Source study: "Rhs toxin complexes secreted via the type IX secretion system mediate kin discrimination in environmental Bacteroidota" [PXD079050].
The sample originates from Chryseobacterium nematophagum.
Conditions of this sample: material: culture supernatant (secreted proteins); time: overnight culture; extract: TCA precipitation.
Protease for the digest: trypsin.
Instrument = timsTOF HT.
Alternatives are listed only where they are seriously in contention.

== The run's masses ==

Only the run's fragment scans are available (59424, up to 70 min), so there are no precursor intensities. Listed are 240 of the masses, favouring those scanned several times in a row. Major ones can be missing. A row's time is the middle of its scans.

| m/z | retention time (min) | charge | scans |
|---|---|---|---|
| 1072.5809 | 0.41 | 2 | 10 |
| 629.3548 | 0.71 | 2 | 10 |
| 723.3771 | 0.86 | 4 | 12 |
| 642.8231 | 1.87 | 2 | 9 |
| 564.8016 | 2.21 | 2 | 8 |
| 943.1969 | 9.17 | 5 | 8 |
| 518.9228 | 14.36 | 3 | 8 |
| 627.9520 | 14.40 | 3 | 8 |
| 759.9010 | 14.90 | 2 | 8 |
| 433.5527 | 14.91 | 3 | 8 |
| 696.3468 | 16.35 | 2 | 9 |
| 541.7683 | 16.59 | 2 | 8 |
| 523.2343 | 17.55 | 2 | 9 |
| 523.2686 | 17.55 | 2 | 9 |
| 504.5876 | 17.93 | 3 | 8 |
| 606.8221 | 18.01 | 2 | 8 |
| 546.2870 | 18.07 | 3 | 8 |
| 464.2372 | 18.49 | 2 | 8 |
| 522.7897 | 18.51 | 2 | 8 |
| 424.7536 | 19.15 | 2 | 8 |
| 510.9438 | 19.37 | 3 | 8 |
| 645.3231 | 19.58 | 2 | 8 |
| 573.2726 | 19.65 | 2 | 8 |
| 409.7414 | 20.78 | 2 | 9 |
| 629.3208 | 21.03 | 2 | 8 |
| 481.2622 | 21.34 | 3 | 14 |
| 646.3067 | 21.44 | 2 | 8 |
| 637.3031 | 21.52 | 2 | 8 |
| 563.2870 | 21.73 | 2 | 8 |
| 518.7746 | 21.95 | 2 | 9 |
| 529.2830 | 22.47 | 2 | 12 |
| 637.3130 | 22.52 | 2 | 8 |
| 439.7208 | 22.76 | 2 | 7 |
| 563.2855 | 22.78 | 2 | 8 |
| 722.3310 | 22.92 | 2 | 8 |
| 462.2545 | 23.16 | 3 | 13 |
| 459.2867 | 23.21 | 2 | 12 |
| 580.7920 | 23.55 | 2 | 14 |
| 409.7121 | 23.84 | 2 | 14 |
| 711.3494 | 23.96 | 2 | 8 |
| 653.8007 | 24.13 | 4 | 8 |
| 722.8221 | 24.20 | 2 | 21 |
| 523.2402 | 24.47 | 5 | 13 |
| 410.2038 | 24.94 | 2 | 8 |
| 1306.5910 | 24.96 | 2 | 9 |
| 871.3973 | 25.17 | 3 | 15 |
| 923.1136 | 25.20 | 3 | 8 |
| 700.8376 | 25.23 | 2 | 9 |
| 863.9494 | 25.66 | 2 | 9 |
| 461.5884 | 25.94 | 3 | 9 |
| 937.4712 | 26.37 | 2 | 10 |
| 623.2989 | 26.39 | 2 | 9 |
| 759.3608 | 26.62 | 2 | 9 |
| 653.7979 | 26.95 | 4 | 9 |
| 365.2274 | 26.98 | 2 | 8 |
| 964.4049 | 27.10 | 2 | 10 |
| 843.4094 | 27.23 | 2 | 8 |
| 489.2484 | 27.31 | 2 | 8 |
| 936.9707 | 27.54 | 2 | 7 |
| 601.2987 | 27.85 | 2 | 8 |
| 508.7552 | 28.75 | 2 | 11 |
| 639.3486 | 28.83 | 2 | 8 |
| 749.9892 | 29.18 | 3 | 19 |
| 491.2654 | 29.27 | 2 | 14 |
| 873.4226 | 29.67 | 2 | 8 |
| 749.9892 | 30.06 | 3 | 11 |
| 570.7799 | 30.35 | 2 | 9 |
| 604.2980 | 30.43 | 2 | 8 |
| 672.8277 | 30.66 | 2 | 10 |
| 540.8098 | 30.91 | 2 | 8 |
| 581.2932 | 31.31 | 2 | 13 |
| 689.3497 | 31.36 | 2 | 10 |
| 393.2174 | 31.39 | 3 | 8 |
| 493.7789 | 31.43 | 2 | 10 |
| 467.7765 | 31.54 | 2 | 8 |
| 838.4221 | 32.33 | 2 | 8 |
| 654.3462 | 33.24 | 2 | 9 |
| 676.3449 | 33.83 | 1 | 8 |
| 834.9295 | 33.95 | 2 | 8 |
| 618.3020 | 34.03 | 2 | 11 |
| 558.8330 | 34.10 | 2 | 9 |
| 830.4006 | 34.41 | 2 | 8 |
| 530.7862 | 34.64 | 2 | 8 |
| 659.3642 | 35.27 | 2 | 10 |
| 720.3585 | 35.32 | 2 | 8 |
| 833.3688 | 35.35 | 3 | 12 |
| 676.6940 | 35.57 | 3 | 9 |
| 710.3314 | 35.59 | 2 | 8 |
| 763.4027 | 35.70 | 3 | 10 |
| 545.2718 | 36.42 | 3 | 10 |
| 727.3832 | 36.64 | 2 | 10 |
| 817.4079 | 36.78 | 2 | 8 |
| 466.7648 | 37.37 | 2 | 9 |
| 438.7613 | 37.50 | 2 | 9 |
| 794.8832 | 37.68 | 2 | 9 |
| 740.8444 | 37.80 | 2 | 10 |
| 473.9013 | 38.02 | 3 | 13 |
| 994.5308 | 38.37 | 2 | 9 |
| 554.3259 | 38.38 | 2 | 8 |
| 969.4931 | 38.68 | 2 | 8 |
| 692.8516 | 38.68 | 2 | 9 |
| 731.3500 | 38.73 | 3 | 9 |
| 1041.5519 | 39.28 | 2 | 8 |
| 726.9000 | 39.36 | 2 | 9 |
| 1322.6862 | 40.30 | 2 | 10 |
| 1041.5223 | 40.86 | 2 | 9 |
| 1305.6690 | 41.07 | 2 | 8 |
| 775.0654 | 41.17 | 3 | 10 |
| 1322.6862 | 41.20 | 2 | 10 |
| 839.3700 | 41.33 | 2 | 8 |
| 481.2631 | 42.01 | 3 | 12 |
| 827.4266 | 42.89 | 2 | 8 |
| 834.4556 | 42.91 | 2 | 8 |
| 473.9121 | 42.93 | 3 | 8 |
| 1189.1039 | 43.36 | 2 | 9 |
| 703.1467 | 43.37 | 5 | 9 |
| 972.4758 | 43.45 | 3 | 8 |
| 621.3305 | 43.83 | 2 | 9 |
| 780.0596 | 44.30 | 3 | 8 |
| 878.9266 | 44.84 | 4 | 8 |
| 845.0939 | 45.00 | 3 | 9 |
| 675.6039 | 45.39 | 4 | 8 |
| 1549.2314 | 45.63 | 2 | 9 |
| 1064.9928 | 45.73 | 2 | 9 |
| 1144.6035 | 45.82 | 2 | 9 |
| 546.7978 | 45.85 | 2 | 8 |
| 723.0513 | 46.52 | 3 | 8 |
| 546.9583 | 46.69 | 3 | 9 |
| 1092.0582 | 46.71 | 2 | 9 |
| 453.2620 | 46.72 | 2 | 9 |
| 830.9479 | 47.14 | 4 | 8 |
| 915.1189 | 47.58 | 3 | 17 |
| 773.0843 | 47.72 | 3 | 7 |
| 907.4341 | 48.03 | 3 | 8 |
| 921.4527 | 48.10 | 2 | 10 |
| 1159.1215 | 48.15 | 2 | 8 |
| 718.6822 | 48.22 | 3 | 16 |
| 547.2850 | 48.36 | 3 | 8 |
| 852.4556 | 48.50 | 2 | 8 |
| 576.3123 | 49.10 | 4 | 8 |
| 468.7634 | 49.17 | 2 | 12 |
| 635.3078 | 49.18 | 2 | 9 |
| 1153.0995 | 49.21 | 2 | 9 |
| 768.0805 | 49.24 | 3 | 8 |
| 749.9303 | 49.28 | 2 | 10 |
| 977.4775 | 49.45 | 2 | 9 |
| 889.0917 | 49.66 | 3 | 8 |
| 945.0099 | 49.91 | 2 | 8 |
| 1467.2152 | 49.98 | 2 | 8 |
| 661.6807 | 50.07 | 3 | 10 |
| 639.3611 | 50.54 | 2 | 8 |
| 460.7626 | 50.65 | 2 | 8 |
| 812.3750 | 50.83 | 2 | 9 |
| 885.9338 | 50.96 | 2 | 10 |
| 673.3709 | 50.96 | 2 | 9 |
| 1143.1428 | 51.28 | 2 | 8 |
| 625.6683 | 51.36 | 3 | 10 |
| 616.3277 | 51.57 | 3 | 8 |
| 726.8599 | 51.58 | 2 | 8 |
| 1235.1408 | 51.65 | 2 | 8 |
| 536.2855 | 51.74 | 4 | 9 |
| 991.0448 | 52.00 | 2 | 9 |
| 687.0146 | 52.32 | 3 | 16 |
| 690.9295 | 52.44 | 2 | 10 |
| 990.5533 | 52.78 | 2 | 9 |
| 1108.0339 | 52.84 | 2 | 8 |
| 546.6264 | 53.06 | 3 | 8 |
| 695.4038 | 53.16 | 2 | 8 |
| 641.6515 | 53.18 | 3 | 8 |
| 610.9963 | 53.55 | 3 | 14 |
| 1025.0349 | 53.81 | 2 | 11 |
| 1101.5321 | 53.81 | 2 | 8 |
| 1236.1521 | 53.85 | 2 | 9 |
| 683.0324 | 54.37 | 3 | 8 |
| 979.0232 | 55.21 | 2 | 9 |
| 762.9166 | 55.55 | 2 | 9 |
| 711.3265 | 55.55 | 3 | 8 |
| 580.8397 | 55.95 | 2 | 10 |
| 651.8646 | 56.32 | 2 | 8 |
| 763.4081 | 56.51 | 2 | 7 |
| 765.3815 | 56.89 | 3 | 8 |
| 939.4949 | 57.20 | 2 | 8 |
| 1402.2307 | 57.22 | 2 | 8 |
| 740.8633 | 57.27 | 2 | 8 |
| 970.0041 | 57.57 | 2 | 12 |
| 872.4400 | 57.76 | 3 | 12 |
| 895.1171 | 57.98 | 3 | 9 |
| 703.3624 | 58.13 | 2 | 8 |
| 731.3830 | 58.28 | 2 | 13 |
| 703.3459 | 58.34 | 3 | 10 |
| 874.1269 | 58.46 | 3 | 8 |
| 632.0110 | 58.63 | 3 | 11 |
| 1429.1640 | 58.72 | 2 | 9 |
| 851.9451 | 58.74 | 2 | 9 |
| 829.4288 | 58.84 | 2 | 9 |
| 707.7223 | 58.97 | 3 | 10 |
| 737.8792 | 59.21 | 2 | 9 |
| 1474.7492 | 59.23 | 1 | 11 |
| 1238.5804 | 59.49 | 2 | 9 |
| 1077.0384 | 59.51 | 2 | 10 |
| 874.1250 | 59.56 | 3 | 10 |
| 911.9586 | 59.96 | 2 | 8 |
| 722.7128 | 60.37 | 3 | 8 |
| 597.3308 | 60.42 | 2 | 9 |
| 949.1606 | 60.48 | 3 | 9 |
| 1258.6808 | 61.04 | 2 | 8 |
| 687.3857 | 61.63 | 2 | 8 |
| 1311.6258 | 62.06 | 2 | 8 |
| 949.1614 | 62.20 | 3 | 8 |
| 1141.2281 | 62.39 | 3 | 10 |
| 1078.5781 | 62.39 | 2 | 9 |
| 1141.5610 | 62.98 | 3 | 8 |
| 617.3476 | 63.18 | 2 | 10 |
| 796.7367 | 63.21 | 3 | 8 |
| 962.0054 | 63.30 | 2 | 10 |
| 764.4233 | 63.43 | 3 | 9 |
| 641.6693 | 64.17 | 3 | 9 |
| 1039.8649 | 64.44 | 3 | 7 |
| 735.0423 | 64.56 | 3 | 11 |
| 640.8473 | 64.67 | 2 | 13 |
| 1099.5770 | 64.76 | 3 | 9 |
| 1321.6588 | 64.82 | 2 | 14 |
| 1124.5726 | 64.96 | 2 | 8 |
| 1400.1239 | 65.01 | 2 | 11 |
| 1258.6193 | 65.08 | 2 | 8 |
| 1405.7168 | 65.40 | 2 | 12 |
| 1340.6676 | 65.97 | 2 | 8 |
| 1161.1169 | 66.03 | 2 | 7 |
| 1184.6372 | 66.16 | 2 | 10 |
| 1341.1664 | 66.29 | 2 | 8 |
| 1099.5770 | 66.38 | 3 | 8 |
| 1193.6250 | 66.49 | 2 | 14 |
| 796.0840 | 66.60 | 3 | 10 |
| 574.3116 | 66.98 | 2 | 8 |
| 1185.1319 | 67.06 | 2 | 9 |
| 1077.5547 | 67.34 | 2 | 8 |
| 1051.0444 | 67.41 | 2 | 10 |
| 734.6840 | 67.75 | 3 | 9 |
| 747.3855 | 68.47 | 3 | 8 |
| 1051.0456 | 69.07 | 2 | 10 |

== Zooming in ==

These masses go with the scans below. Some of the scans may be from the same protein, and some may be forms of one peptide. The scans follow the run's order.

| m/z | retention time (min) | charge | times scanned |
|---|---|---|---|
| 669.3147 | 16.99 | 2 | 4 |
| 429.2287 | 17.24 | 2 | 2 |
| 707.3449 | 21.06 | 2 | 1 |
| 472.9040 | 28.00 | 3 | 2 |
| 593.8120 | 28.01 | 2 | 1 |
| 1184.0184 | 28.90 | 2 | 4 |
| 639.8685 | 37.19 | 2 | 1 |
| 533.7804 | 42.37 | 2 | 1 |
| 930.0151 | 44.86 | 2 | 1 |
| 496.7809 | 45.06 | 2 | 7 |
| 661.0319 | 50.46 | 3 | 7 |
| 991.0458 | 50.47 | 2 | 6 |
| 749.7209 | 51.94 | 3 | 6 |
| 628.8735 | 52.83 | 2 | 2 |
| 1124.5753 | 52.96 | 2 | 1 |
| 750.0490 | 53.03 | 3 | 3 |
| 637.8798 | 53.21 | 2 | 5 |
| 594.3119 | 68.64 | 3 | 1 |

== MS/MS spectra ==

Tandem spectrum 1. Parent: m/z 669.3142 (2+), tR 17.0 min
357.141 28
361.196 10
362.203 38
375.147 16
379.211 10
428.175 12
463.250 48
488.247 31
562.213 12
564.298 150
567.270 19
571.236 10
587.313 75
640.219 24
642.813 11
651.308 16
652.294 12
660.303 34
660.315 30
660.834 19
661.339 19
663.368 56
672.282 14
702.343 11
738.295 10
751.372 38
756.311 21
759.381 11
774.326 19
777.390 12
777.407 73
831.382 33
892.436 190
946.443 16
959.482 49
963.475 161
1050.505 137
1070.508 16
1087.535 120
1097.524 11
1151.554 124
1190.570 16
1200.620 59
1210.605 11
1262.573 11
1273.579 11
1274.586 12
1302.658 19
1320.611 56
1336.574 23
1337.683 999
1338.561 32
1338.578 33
First choice: GETSAN(deam)NVTTSQK
Conf.: good
Source protein: Porin family protein (D1632_11945, A0A3M7LAN6)
Peak identities:
  892.436 y8
  963.475 y9
  564.298 y5
  1050.505 y10
  1151.554 y11
  777.407 y7
  663.368 y6
  463.250 y4
  362.203 y3
  660.303 p-H2O++
  357.141 b4-H2O
  756.311 b8-H2O
  567.270 y11-H2O++
  774.326 b8
  946.443 y9-NH3
  375.147 b4
  428.175 b5-H2O

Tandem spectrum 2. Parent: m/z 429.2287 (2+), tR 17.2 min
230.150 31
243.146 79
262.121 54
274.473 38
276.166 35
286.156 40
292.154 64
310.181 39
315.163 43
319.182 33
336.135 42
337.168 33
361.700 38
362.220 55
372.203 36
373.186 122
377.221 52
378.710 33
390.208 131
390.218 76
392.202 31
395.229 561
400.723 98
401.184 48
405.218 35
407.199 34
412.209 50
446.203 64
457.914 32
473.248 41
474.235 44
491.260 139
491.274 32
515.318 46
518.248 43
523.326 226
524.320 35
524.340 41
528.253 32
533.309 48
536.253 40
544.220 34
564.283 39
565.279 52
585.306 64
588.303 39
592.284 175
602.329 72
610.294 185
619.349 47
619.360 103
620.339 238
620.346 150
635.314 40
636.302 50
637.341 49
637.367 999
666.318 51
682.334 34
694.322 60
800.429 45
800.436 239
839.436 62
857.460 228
First choice: GYNKFTK
Conf.: firm
Source protein: Porin family protein (D1632_11945, A0A3M7LAN6)
Peak identities:
  637.367 y5
  395.229 y3
  620.339 y5-NH3
  523.326 y4
  610.294 b5
  592.284 b5-H2O
  491.260 int(NKFT)
  619.360 y5-H2O
  400.723 y6++
  243.146 int(NK)
  446.203 b4-NH3
  694.322 b6-NH3
  377.221 y3-H2O
  800.429 y6
  310.181 y5-H2O++
  319.182 y5++
  230.150 y2-H2O
  392.202 y6-NH3++

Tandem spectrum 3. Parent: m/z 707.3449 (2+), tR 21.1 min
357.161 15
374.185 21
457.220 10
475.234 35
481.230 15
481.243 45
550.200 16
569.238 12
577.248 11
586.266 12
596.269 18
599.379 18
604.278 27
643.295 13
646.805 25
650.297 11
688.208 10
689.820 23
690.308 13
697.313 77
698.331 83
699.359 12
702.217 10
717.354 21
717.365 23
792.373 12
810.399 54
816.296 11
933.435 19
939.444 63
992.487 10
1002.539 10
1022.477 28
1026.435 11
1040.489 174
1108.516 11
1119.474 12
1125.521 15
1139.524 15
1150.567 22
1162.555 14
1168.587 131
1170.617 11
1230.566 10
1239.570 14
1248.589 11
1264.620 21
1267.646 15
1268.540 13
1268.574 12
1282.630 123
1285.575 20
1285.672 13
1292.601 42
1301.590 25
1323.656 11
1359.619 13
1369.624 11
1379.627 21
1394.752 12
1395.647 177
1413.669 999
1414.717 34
First choice: MNKTELTDGYNK
Conf.: firm
Source protein: Porin family protein (D1632_11945, A0A3M7LAN6)
Peak identities:
  1413.669 p
  1040.489 y9
  1168.587 y10
  1282.630 y11
  698.331 p-H2O++
  697.313 y6
  939.444 y8
  810.399 y7
  481.243 y4
  475.234 b4
  1022.477 y9-H2O
  604.278 b5
  717.365 b6
  1150.567 y10-H2O
  374.185 b3
  1264.620 y11-H2O
  933.435 b8
  596.269 y5
  357.161 b3-NH3
  586.266 b5-H2O
  699.359 b6-H2O
  457.220 b4-H2O

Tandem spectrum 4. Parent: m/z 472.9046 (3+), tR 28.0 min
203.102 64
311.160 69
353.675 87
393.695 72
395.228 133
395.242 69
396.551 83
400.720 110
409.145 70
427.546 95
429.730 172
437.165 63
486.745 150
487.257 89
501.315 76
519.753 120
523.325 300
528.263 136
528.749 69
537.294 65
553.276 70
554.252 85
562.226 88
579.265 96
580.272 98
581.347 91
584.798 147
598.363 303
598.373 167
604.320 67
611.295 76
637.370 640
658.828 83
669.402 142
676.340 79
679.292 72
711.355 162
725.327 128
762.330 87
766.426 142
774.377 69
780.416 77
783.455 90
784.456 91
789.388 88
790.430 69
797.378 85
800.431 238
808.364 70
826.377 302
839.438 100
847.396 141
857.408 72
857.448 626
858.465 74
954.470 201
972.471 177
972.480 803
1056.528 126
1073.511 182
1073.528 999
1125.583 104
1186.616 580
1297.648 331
Compared with scan 2, this peptide measures about 559.25 Da heavier. The peaks in common include that scan's y3, y4, y5, y6 and y6++.
First choice: TELTDGYNKFTK
Conf.: firm
Source protein: Porin family protein (D1632_11945, A0A3M7LAN6)
Peak identities:
  1073.528 y9
  972.480 y8
  637.370 y5
  857.448 y7
  1186.616 y10
  1297.648 y11-H2O
  523.325 y4
  800.431 y6
  954.470 y8-H2O
  486.745 y8++
  584.798 y10-H2O++
  528.263 y9-H2O++
  395.228 y3
  400.720 y6++
  839.438 y7-H2O
  762.330 b7-H2O
  553.276 int(YNKF)
  528.749 y9-NH3++
  203.102 a2
  437.165 int(TDGY)

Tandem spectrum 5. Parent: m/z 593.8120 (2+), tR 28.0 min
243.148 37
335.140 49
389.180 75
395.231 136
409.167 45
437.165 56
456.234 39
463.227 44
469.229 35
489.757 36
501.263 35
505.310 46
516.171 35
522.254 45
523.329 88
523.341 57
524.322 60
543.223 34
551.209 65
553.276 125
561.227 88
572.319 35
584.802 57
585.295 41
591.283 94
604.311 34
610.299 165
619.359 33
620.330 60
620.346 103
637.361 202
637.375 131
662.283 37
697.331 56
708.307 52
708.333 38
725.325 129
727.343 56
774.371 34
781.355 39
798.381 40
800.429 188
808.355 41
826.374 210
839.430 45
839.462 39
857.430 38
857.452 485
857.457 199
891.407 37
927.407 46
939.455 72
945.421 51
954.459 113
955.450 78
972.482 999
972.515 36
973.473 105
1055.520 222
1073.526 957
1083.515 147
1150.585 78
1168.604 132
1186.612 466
Relative to scan 4, this peptide measures about 230.08 Da lighter. Recurring here: that scan's y3, y4, y5, y6, y7, y8 and y9.
First choice: LTDGYNKFTK
Conf.: firm
Source protein: Porin family protein (D1632_11945, A0A3M7LAN6)
Peak identities:
  972.482 y8
  1073.526 y9
  857.452 y7
  1186.612 p
  1055.520 y9-H2O
  637.361 y5
  800.429 y6
  395.231 y3
  553.276 int(YNKF)
  954.459 y8-H2O
  620.346 y5-NH3
  523.329 y4
  955.450 y8-NH3
  939.455 b8
  584.802 p-H2O++
  437.165 int(TDGY)
  505.310 y4-H2O
  839.430 y7-H2O
  463.227 int(GYNK)
  585.295 p-NH3++
  243.148 int(NK)
  774.371 b7-H2O
  619.359 y5-H2O

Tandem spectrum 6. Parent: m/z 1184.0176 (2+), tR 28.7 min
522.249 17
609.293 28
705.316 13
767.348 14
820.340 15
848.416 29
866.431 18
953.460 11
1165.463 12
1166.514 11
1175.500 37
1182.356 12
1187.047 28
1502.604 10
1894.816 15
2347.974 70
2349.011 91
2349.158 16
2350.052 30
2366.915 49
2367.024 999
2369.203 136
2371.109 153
First choice: GTTYVSGTVSYSSEQDNNDNTK
Conf.: good
Source protein: Porin family protein (D1632_11945, A0A3M7LAN6)
Peak identities:
  2367.024 p
  1175.500 p-NH3++
  848.416 b9-H2O
  609.293 b6
  866.431 b9
  522.249 b5
  820.340 y7
  767.348 b8
  705.316 y6
  953.460 b10

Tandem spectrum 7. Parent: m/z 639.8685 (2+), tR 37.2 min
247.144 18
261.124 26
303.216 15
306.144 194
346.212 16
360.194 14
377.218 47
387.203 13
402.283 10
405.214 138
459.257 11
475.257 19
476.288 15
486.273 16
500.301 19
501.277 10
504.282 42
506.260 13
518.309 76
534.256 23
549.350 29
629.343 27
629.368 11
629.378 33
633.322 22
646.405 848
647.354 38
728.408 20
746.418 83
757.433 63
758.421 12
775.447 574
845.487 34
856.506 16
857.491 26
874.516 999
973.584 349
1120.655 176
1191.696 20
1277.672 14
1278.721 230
First choice: SAFVVEPFVRK
Conf.: firm
Source protein: Porin family protein (D1632_11945, A0A3M7LAN6)
Peak identities:
  874.516 y7
  646.405 y5
  775.447 y6
  973.584 y8
  1278.721 p
  306.144 b3
  1120.655 y9
  405.214 b4
  757.433 y6-H2O
  377.218 a4
  504.282 b5
  629.378 y5-NH3
  549.350 y4
  857.491 y7-NH3
  633.322 b6
  1191.696 y10
  500.301 int(PFVR)
  475.257 int(FVVE)
  247.144 int(FV)
  346.212 int(FVV)
  856.506 y7-H2O
  486.273 b5-H2O
  476.288 a5
  303.216 y2
  387.203 b4-H2O
  758.421 y6-NH3
  402.283 y3

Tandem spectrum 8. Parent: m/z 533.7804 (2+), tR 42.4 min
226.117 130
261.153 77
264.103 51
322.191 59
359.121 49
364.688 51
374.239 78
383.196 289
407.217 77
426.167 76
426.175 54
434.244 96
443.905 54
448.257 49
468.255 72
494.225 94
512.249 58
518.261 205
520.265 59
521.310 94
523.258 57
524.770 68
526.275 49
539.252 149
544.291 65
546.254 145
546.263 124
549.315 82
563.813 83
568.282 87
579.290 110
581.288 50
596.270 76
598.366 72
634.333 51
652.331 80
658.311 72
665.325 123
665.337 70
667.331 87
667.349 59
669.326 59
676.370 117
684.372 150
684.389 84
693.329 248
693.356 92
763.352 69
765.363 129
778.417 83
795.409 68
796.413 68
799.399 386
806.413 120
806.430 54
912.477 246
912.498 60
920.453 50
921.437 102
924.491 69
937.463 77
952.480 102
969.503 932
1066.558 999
First choice: PGLDYFLNK
Conf.: firm
Source protein: Porin family protein (D1632_11945, A0A3M7LAN6)
Peak identities:
  1066.558 p
  969.503 y8
  799.399 y6
  383.196 b4
  693.329 b6
  912.477 y7
  518.261 a5
  684.372 y5
  539.252 int(LDYF)
  546.254 b5
  665.325 a6
  806.413 b7
  952.480 y8-NH3
  521.310 y4
  778.417 a7
  374.239 y3
  261.153 y2
  426.167 int(DYF)
  524.770 p-H2O++
  667.349 y5-NH3
  920.453 b8

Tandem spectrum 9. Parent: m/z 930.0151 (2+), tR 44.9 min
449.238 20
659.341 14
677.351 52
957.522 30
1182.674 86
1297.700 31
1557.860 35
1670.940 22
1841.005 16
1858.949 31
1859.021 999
First choice: TSIFLDPKPELIESAAK
Conf.: good
Source protein: Pyridoxine 5'-phosphate synthase (pdxJ, A0A3M7LAD3)
Peak identities:
  1859.021 p
  1182.674 y11
  677.351 b6
  1557.860 y14
  1297.700 y12
  957.522 y9
  1670.940 y15
  449.238 b4
  659.341 b6-H2O

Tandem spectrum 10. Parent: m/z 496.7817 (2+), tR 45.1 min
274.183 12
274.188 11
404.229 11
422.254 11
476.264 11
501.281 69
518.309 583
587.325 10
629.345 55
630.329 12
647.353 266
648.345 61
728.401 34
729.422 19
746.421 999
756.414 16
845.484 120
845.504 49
First choice: FVVEPFVR
Conf.: firm
Source protein: Porin family protein (D1632_11945, A0A3M7LAN6)
Peak identities:
  746.421 y6
  518.309 y4
  647.353 y5
  845.484 y7
  501.281 y4-NH3
  629.345 y5-H2O
  630.329 y5-NH3
  404.229 y3-NH3
  274.188 y2

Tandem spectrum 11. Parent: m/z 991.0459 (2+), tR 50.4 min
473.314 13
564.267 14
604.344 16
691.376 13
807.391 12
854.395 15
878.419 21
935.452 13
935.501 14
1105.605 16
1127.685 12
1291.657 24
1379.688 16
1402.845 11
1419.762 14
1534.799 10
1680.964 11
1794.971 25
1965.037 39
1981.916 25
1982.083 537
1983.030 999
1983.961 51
First choice: SVDNYKFGLNLASVGLGVK
Conf.: tentative
Source protein: Porin family protein (D1632_11945, A0A3M7LAN6), if the peptide is right
Peak identities:
  1794.971 y17
  854.395 b7
  473.314 y5
  1127.685 y12
  1402.845 y14
Probable co-eluting peptide: TSIFDKDAGIMLSPNFVK/2 at m/z 992.02, with b5 564.267, y5 604.344, y6 691.376, b7 807.391, b9 935.452, y8 935.501, y10 1105.605, b13 1379.688, y13 1419.762, y14 1534.799

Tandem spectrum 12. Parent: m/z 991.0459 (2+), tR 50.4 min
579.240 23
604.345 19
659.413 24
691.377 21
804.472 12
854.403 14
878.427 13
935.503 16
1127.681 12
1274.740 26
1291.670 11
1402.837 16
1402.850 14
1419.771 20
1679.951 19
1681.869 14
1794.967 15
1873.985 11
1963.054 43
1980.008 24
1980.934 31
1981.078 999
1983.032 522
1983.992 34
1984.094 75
First choice: SVDNYKFGLNLASVGLGVK
Conf.: good
Source protein: Porin family protein (D1632_11945, A0A3M7LAN6)
Peak identities:
  1981.078 p
  1274.740 y13
  659.413 y7
  579.240 b5
  1679.951 y16
  1402.837 y14
  1794.967 y17
  854.403 b7
  1127.681 y12
Probable co-eluting peptide: TSIFDKDAGIMLSPNFVK/2 at m/z 992.02, with y5 604.345, y6 691.377, b8 878.427, y8 935.503, y12 1291.670, y13 1419.771, y15 1681.869

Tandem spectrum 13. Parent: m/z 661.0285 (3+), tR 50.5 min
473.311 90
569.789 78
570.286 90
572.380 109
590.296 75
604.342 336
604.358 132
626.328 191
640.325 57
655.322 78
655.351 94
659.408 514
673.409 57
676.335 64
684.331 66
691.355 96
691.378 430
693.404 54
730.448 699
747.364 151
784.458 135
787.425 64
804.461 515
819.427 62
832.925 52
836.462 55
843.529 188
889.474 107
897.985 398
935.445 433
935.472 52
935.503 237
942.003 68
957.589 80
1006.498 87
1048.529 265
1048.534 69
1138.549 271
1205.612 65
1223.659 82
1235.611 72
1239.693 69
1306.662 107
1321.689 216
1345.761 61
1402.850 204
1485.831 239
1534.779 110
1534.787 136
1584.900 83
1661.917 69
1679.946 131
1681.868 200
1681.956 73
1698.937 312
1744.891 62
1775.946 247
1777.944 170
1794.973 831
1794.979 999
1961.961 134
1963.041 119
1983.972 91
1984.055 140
The same neutral mass as scan 12, in a different charge state and at about the same time. Shared peaks include scan 12's y7, y14, y16 and y17.
First choice: SVDNYKFGLNLASVGLGVK
Conf.: firm
Source protein: Porin family protein (D1632_11945, A0A3M7LAN6)
Peak identities:
  1794.973 y17
  730.448 y8
  659.408 y7
  897.985 y17++
  1138.549 b10
  1402.850 y14
  626.328 b11++
  843.529 y9
  1777.944 y17-NH3
  1679.946 y16
  572.380 y6
  889.474 y17-NH3++
  655.351 p-NH3+++
  570.286 b10++ isotope
  473.311 y5
  1006.498 b9-H2O
  957.589 y10
  569.789 b10++
  1661.917 y16-H2O
  693.404 y14-NH3++
Probable co-eluting peptide: TSIFDKDAGIMLSPNFVK/3 at m/z 661.68, with y6 691.378, y7 804.461, b9 935.445, y8 935.503, b10 1048.534, y15 1681.868

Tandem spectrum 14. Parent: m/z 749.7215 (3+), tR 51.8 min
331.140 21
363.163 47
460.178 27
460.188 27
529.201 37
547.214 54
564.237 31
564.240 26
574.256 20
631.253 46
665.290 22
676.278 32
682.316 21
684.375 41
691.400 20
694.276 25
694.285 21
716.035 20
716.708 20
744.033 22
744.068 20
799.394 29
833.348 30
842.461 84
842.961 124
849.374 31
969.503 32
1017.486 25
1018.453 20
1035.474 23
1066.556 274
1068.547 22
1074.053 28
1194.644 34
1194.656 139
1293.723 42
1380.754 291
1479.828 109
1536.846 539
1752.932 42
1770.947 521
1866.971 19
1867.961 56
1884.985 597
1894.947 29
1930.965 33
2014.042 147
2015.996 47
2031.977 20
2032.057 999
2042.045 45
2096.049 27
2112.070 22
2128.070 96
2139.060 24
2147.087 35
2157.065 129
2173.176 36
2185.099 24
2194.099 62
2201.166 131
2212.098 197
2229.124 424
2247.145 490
Compared with scan 8, this peptide measures about 1180.60 Da heavier. Shared peaks include that scan's y5, y6 and y8.
First choice: TNFNSFGVSVKPGLDYFLNK
Conf.: firm
Source protein: Porin family protein (D1632_11945, A0A3M7LAN6)
Peak identities:
  2032.057 y18
  1884.985 y17
  1536.846 y14
  1770.947 y16
  2247.145 p
  1380.754 y12
  1066.556 y9
  2014.042 y18-H2O
  1194.656 y10
  842.961 y15++ isotope
  1479.828 y13
  2128.070 y19-H2O
  842.461 y15++
  1867.961 y17-NH3
  547.214 b5-NH3
  363.163 b3
  1293.723 y11
  1752.932 y16-H2O
  684.375 y5
  969.503 y8
  799.394 y6
  460.178 b4-NH3
  564.240 b5
  694.285 b6-NH3
  716.035 y19+++
  1866.971 y17-H2O

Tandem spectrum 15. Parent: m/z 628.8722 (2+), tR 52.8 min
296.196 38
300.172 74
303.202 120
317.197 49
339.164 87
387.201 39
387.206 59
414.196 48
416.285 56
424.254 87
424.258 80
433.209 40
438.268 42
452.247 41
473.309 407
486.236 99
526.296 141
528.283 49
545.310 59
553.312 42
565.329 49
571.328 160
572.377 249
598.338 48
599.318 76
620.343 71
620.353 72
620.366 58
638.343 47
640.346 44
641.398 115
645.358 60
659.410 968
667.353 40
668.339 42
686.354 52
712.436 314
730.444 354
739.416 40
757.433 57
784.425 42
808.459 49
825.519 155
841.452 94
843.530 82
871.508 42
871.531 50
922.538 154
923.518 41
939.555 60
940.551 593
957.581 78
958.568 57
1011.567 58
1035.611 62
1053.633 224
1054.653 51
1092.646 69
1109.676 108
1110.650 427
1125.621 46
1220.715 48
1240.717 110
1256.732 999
First choice: not identified

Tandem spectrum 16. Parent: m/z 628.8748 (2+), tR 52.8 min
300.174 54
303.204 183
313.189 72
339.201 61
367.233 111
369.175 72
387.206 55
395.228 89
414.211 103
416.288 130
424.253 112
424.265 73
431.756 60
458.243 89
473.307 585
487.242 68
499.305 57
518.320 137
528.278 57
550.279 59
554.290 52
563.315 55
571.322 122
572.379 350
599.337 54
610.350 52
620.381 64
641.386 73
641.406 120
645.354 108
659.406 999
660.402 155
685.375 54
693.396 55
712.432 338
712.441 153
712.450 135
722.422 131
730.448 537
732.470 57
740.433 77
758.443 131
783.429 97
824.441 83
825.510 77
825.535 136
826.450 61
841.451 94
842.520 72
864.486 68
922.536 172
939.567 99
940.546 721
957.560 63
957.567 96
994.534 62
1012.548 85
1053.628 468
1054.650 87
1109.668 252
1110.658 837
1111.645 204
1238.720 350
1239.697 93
First choice: no confident match

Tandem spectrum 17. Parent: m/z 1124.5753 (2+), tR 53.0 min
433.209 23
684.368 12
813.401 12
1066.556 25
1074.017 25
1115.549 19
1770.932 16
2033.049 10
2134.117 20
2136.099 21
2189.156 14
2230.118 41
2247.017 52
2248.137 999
First choice: TNFN(deam)SFGVSVKPGLDYFLNK
Conf.: tentative
Alternatives: TNFNSFGVSVKPGLDYFLNK selected as M+1 [speculative]; TN(deam)FNSFGVSVKPGLDYFLNK [speculative]
Source protein: Porin family protein (D1632_11945, A0A3M7LAN6), if the peptide is right
Peak identities (best match):
  2248.137 p
  1066.556 y9
  1115.549 p-H2O++
  1770.932 y16
  684.368 y5
  2033.049 y18

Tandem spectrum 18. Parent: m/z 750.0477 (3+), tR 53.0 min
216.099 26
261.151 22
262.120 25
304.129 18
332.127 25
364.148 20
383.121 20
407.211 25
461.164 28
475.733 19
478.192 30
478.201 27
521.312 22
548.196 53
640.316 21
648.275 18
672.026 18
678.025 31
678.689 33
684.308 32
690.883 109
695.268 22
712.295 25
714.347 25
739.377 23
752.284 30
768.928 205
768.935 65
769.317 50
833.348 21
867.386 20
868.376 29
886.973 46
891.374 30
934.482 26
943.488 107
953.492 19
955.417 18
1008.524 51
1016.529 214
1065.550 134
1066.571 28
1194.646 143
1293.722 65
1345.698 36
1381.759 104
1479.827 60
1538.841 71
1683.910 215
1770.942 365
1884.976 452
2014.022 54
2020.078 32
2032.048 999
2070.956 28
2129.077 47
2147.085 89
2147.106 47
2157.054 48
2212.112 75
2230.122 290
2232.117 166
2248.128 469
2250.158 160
Compared with scan 14, this peptide measures about 0.98 Da heavier. Shared peaks include scan 14's y9, y10, y11, y13, y16, y17 and y18. Moved by the same mass: scan 14's b3 to 364.148.
First choice: TN(deam)FNSFGVSVKPGLDYFLNK
Conf.: good
Alternatives: TNFN(deam)SFGVSVKPGLDYFLNK [speculative]
Same sequence; the site is what is uncertain.
Source protein: Porin family protein (D1632_11945, A0A3M7LAN6)
Peak identities (best match):
  2032.048 y18
  2248.128 p
  1884.976 y17
  1770.942 y16
  1683.910 y15
  1016.529 y18++
  768.928 y14++
  1194.646 y10
  1065.550 y19-NH3++
  690.883 y12++
  2147.085 y19
  1293.722 y11
  1479.827 y13
  2014.022 y18-H2O
  548.196 b5-NH3
  769.317 b7
  2129.077 y19-H2O
  678.025 y18+++
  478.192 b4
  752.284 b7-NH3
  868.376 b8
  461.164 b4-NH3
  1066.571 y9
  934.482 y17-NH3++
  262.120 int(FN)
  712.295 b6
  261.151 y2
  521.312 y4
  695.268 b6-NH3
  640.316 b12++
  364.148 b3
  955.417 b9

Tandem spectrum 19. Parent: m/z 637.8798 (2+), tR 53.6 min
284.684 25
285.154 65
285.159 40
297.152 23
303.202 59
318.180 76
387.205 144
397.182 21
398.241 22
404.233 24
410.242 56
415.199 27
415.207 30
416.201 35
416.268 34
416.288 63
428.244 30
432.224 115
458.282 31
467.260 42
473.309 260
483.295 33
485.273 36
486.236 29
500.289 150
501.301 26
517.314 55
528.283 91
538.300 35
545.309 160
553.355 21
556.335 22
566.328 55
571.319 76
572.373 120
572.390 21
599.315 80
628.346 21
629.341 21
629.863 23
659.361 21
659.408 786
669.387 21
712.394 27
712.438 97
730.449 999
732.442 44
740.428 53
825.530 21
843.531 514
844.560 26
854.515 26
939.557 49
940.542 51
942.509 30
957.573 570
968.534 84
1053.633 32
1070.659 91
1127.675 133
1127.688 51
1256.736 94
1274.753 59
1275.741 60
Compared with scan 13, the neutral mass is about 706.32 Da lighter. The peaks in common include that scan's y5, y6, y7, y8, y9 and y10. Shifted by that mass: that scan's b10 to 432.224 (b4 here).
First choice: FGLNLASVGLGVK
Conf.: firm
Source protein: Porin family protein (D1632_11945, A0A3M7LAN6)
Peak identities:
  730.449 y8
  659.408 y7
  957.573 y10
  843.531 y9
  473.309 y5
  545.309 b5
  1127.675 y12
  572.373 y6
  432.224 b4
  712.438 y8-H2O
  1070.659 y11
  528.283 b5-NH3
  599.315 b6-NH3
  318.180 b3
  285.154 int(GLN)
  416.288 y4
  1274.753 p
  303.202 y3
  517.314 a5
  940.542 y10-NH3
  939.557 y10-H2O
  1053.633 y11-NH3
  415.199 b4-NH3
  404.233 a4
  398.241 int(GLNL)
  825.530 y9-H2O

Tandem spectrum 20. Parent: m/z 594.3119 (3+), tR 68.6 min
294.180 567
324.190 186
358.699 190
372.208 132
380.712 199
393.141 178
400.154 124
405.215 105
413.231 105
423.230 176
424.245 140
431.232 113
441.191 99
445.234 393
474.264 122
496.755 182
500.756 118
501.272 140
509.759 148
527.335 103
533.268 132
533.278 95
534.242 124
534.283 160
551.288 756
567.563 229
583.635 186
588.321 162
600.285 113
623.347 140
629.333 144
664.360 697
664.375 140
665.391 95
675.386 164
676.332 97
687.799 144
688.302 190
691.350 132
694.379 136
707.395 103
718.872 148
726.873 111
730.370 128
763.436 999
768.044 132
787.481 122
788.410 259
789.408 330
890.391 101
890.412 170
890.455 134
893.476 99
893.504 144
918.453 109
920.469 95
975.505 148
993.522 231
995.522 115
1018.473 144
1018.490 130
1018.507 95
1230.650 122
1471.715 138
First choice: KHFDFLTEVIQEFK
Conf.: firm
Source protein: Pyridoxine 5'-phosphate synthase (pdxJ, A0A3M7LAD3)
Peak identities:
  763.436 y6
  551.288 y4
  664.360 y5
  294.180 y2
  445.234 b7++
  788.410 b6
  993.522 y8
  423.230 y3
  588.321 p-H2O+++
  509.759 b8++
  975.505 y8-H2O
  533.268 y4-H2O
  1230.650 b10
  500.756 b8-H2O++
  405.215 y3-H2O
  413.231 b3
  676.332 y11-NH3++
  1018.507 b8

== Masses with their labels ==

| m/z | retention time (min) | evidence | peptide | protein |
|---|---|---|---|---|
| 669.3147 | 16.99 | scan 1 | GETSAN(deam)NVTTSQK | Porin family protein (A0A3M7LAN6) |
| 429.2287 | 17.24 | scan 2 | GYNKFTK | Porin family protein (A0A3M7LAN6) |
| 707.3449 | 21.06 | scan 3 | MNKTELTDGYNK | Porin family protein (A0A3M7LAN6) |
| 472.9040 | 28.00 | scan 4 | TELTDGYNKFTK | Porin family protein (A0A3M7LAN6) |
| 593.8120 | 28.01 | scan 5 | LTDGYNKFTK | Porin family protein (A0A3M7LAN6) |
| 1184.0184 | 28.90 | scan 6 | GTTYVSGTVSYSSEQDNNDNTK | Porin family protein (A0A3M7LAN6) |
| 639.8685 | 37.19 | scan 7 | SAFVVEPFVRK | Porin family protein (A0A3M7LAN6) |
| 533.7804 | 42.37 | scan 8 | PGLDYFLNK | Porin family protein (A0A3M7LAN6) |
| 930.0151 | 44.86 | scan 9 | TSIFLDPKPELIESAAK | pdxJ |
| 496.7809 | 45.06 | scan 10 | FVVEPFVR | Porin family protein (A0A3M7LAN6) |
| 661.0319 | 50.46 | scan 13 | SVDNYKFGLNLASVGLGVK | Porin family protein (A0A3M7LAN6) |
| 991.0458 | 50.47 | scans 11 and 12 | SVDNYKFGLNLASVGLGVK | Porin family protein (A0A3M7LAN6) |
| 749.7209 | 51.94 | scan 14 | TNFNSFGVSVKPGLDYFLNK | Porin family protein (A0A3M7LAN6) |
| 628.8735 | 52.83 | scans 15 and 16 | unlabelled | - |
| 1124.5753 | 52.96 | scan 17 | TNFN(deam)SFGVSVKPGLDYFLNK (only a guess) | Porin family protein (A0A3M7LAN6), if the peptide is right |
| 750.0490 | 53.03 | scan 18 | TN(deam)FNSFGVSVKPGLDYFLNK (site uncertain) | Porin family protein (A0A3M7LAN6) |
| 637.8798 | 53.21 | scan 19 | FGLNLASVGLGVK | Porin family protein (A0A3M7LAN6) |
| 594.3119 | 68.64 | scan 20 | KHFDFLTEVIQEFK | pdxJ |

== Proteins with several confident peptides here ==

- Scans 1, 2, 3, 4, 5, 6, 7, 8, 10, 12, 13, 14, 18 and 19: 12 peptides of Porin family protein (D1632_11945, A0A3M7LAN6). These scans cover residues 23-44, 74-99, 124-156 and 179-197 of its 202 residues. Scans 11 and 17 may belong here too.
- Scans 9 and 20: 2 peptides of Pyridoxine 5'-phosphate synthase (pdxJ, A0A3M7LAD3). These scans cover residues 109-122 and 128-144 of its 239 residues.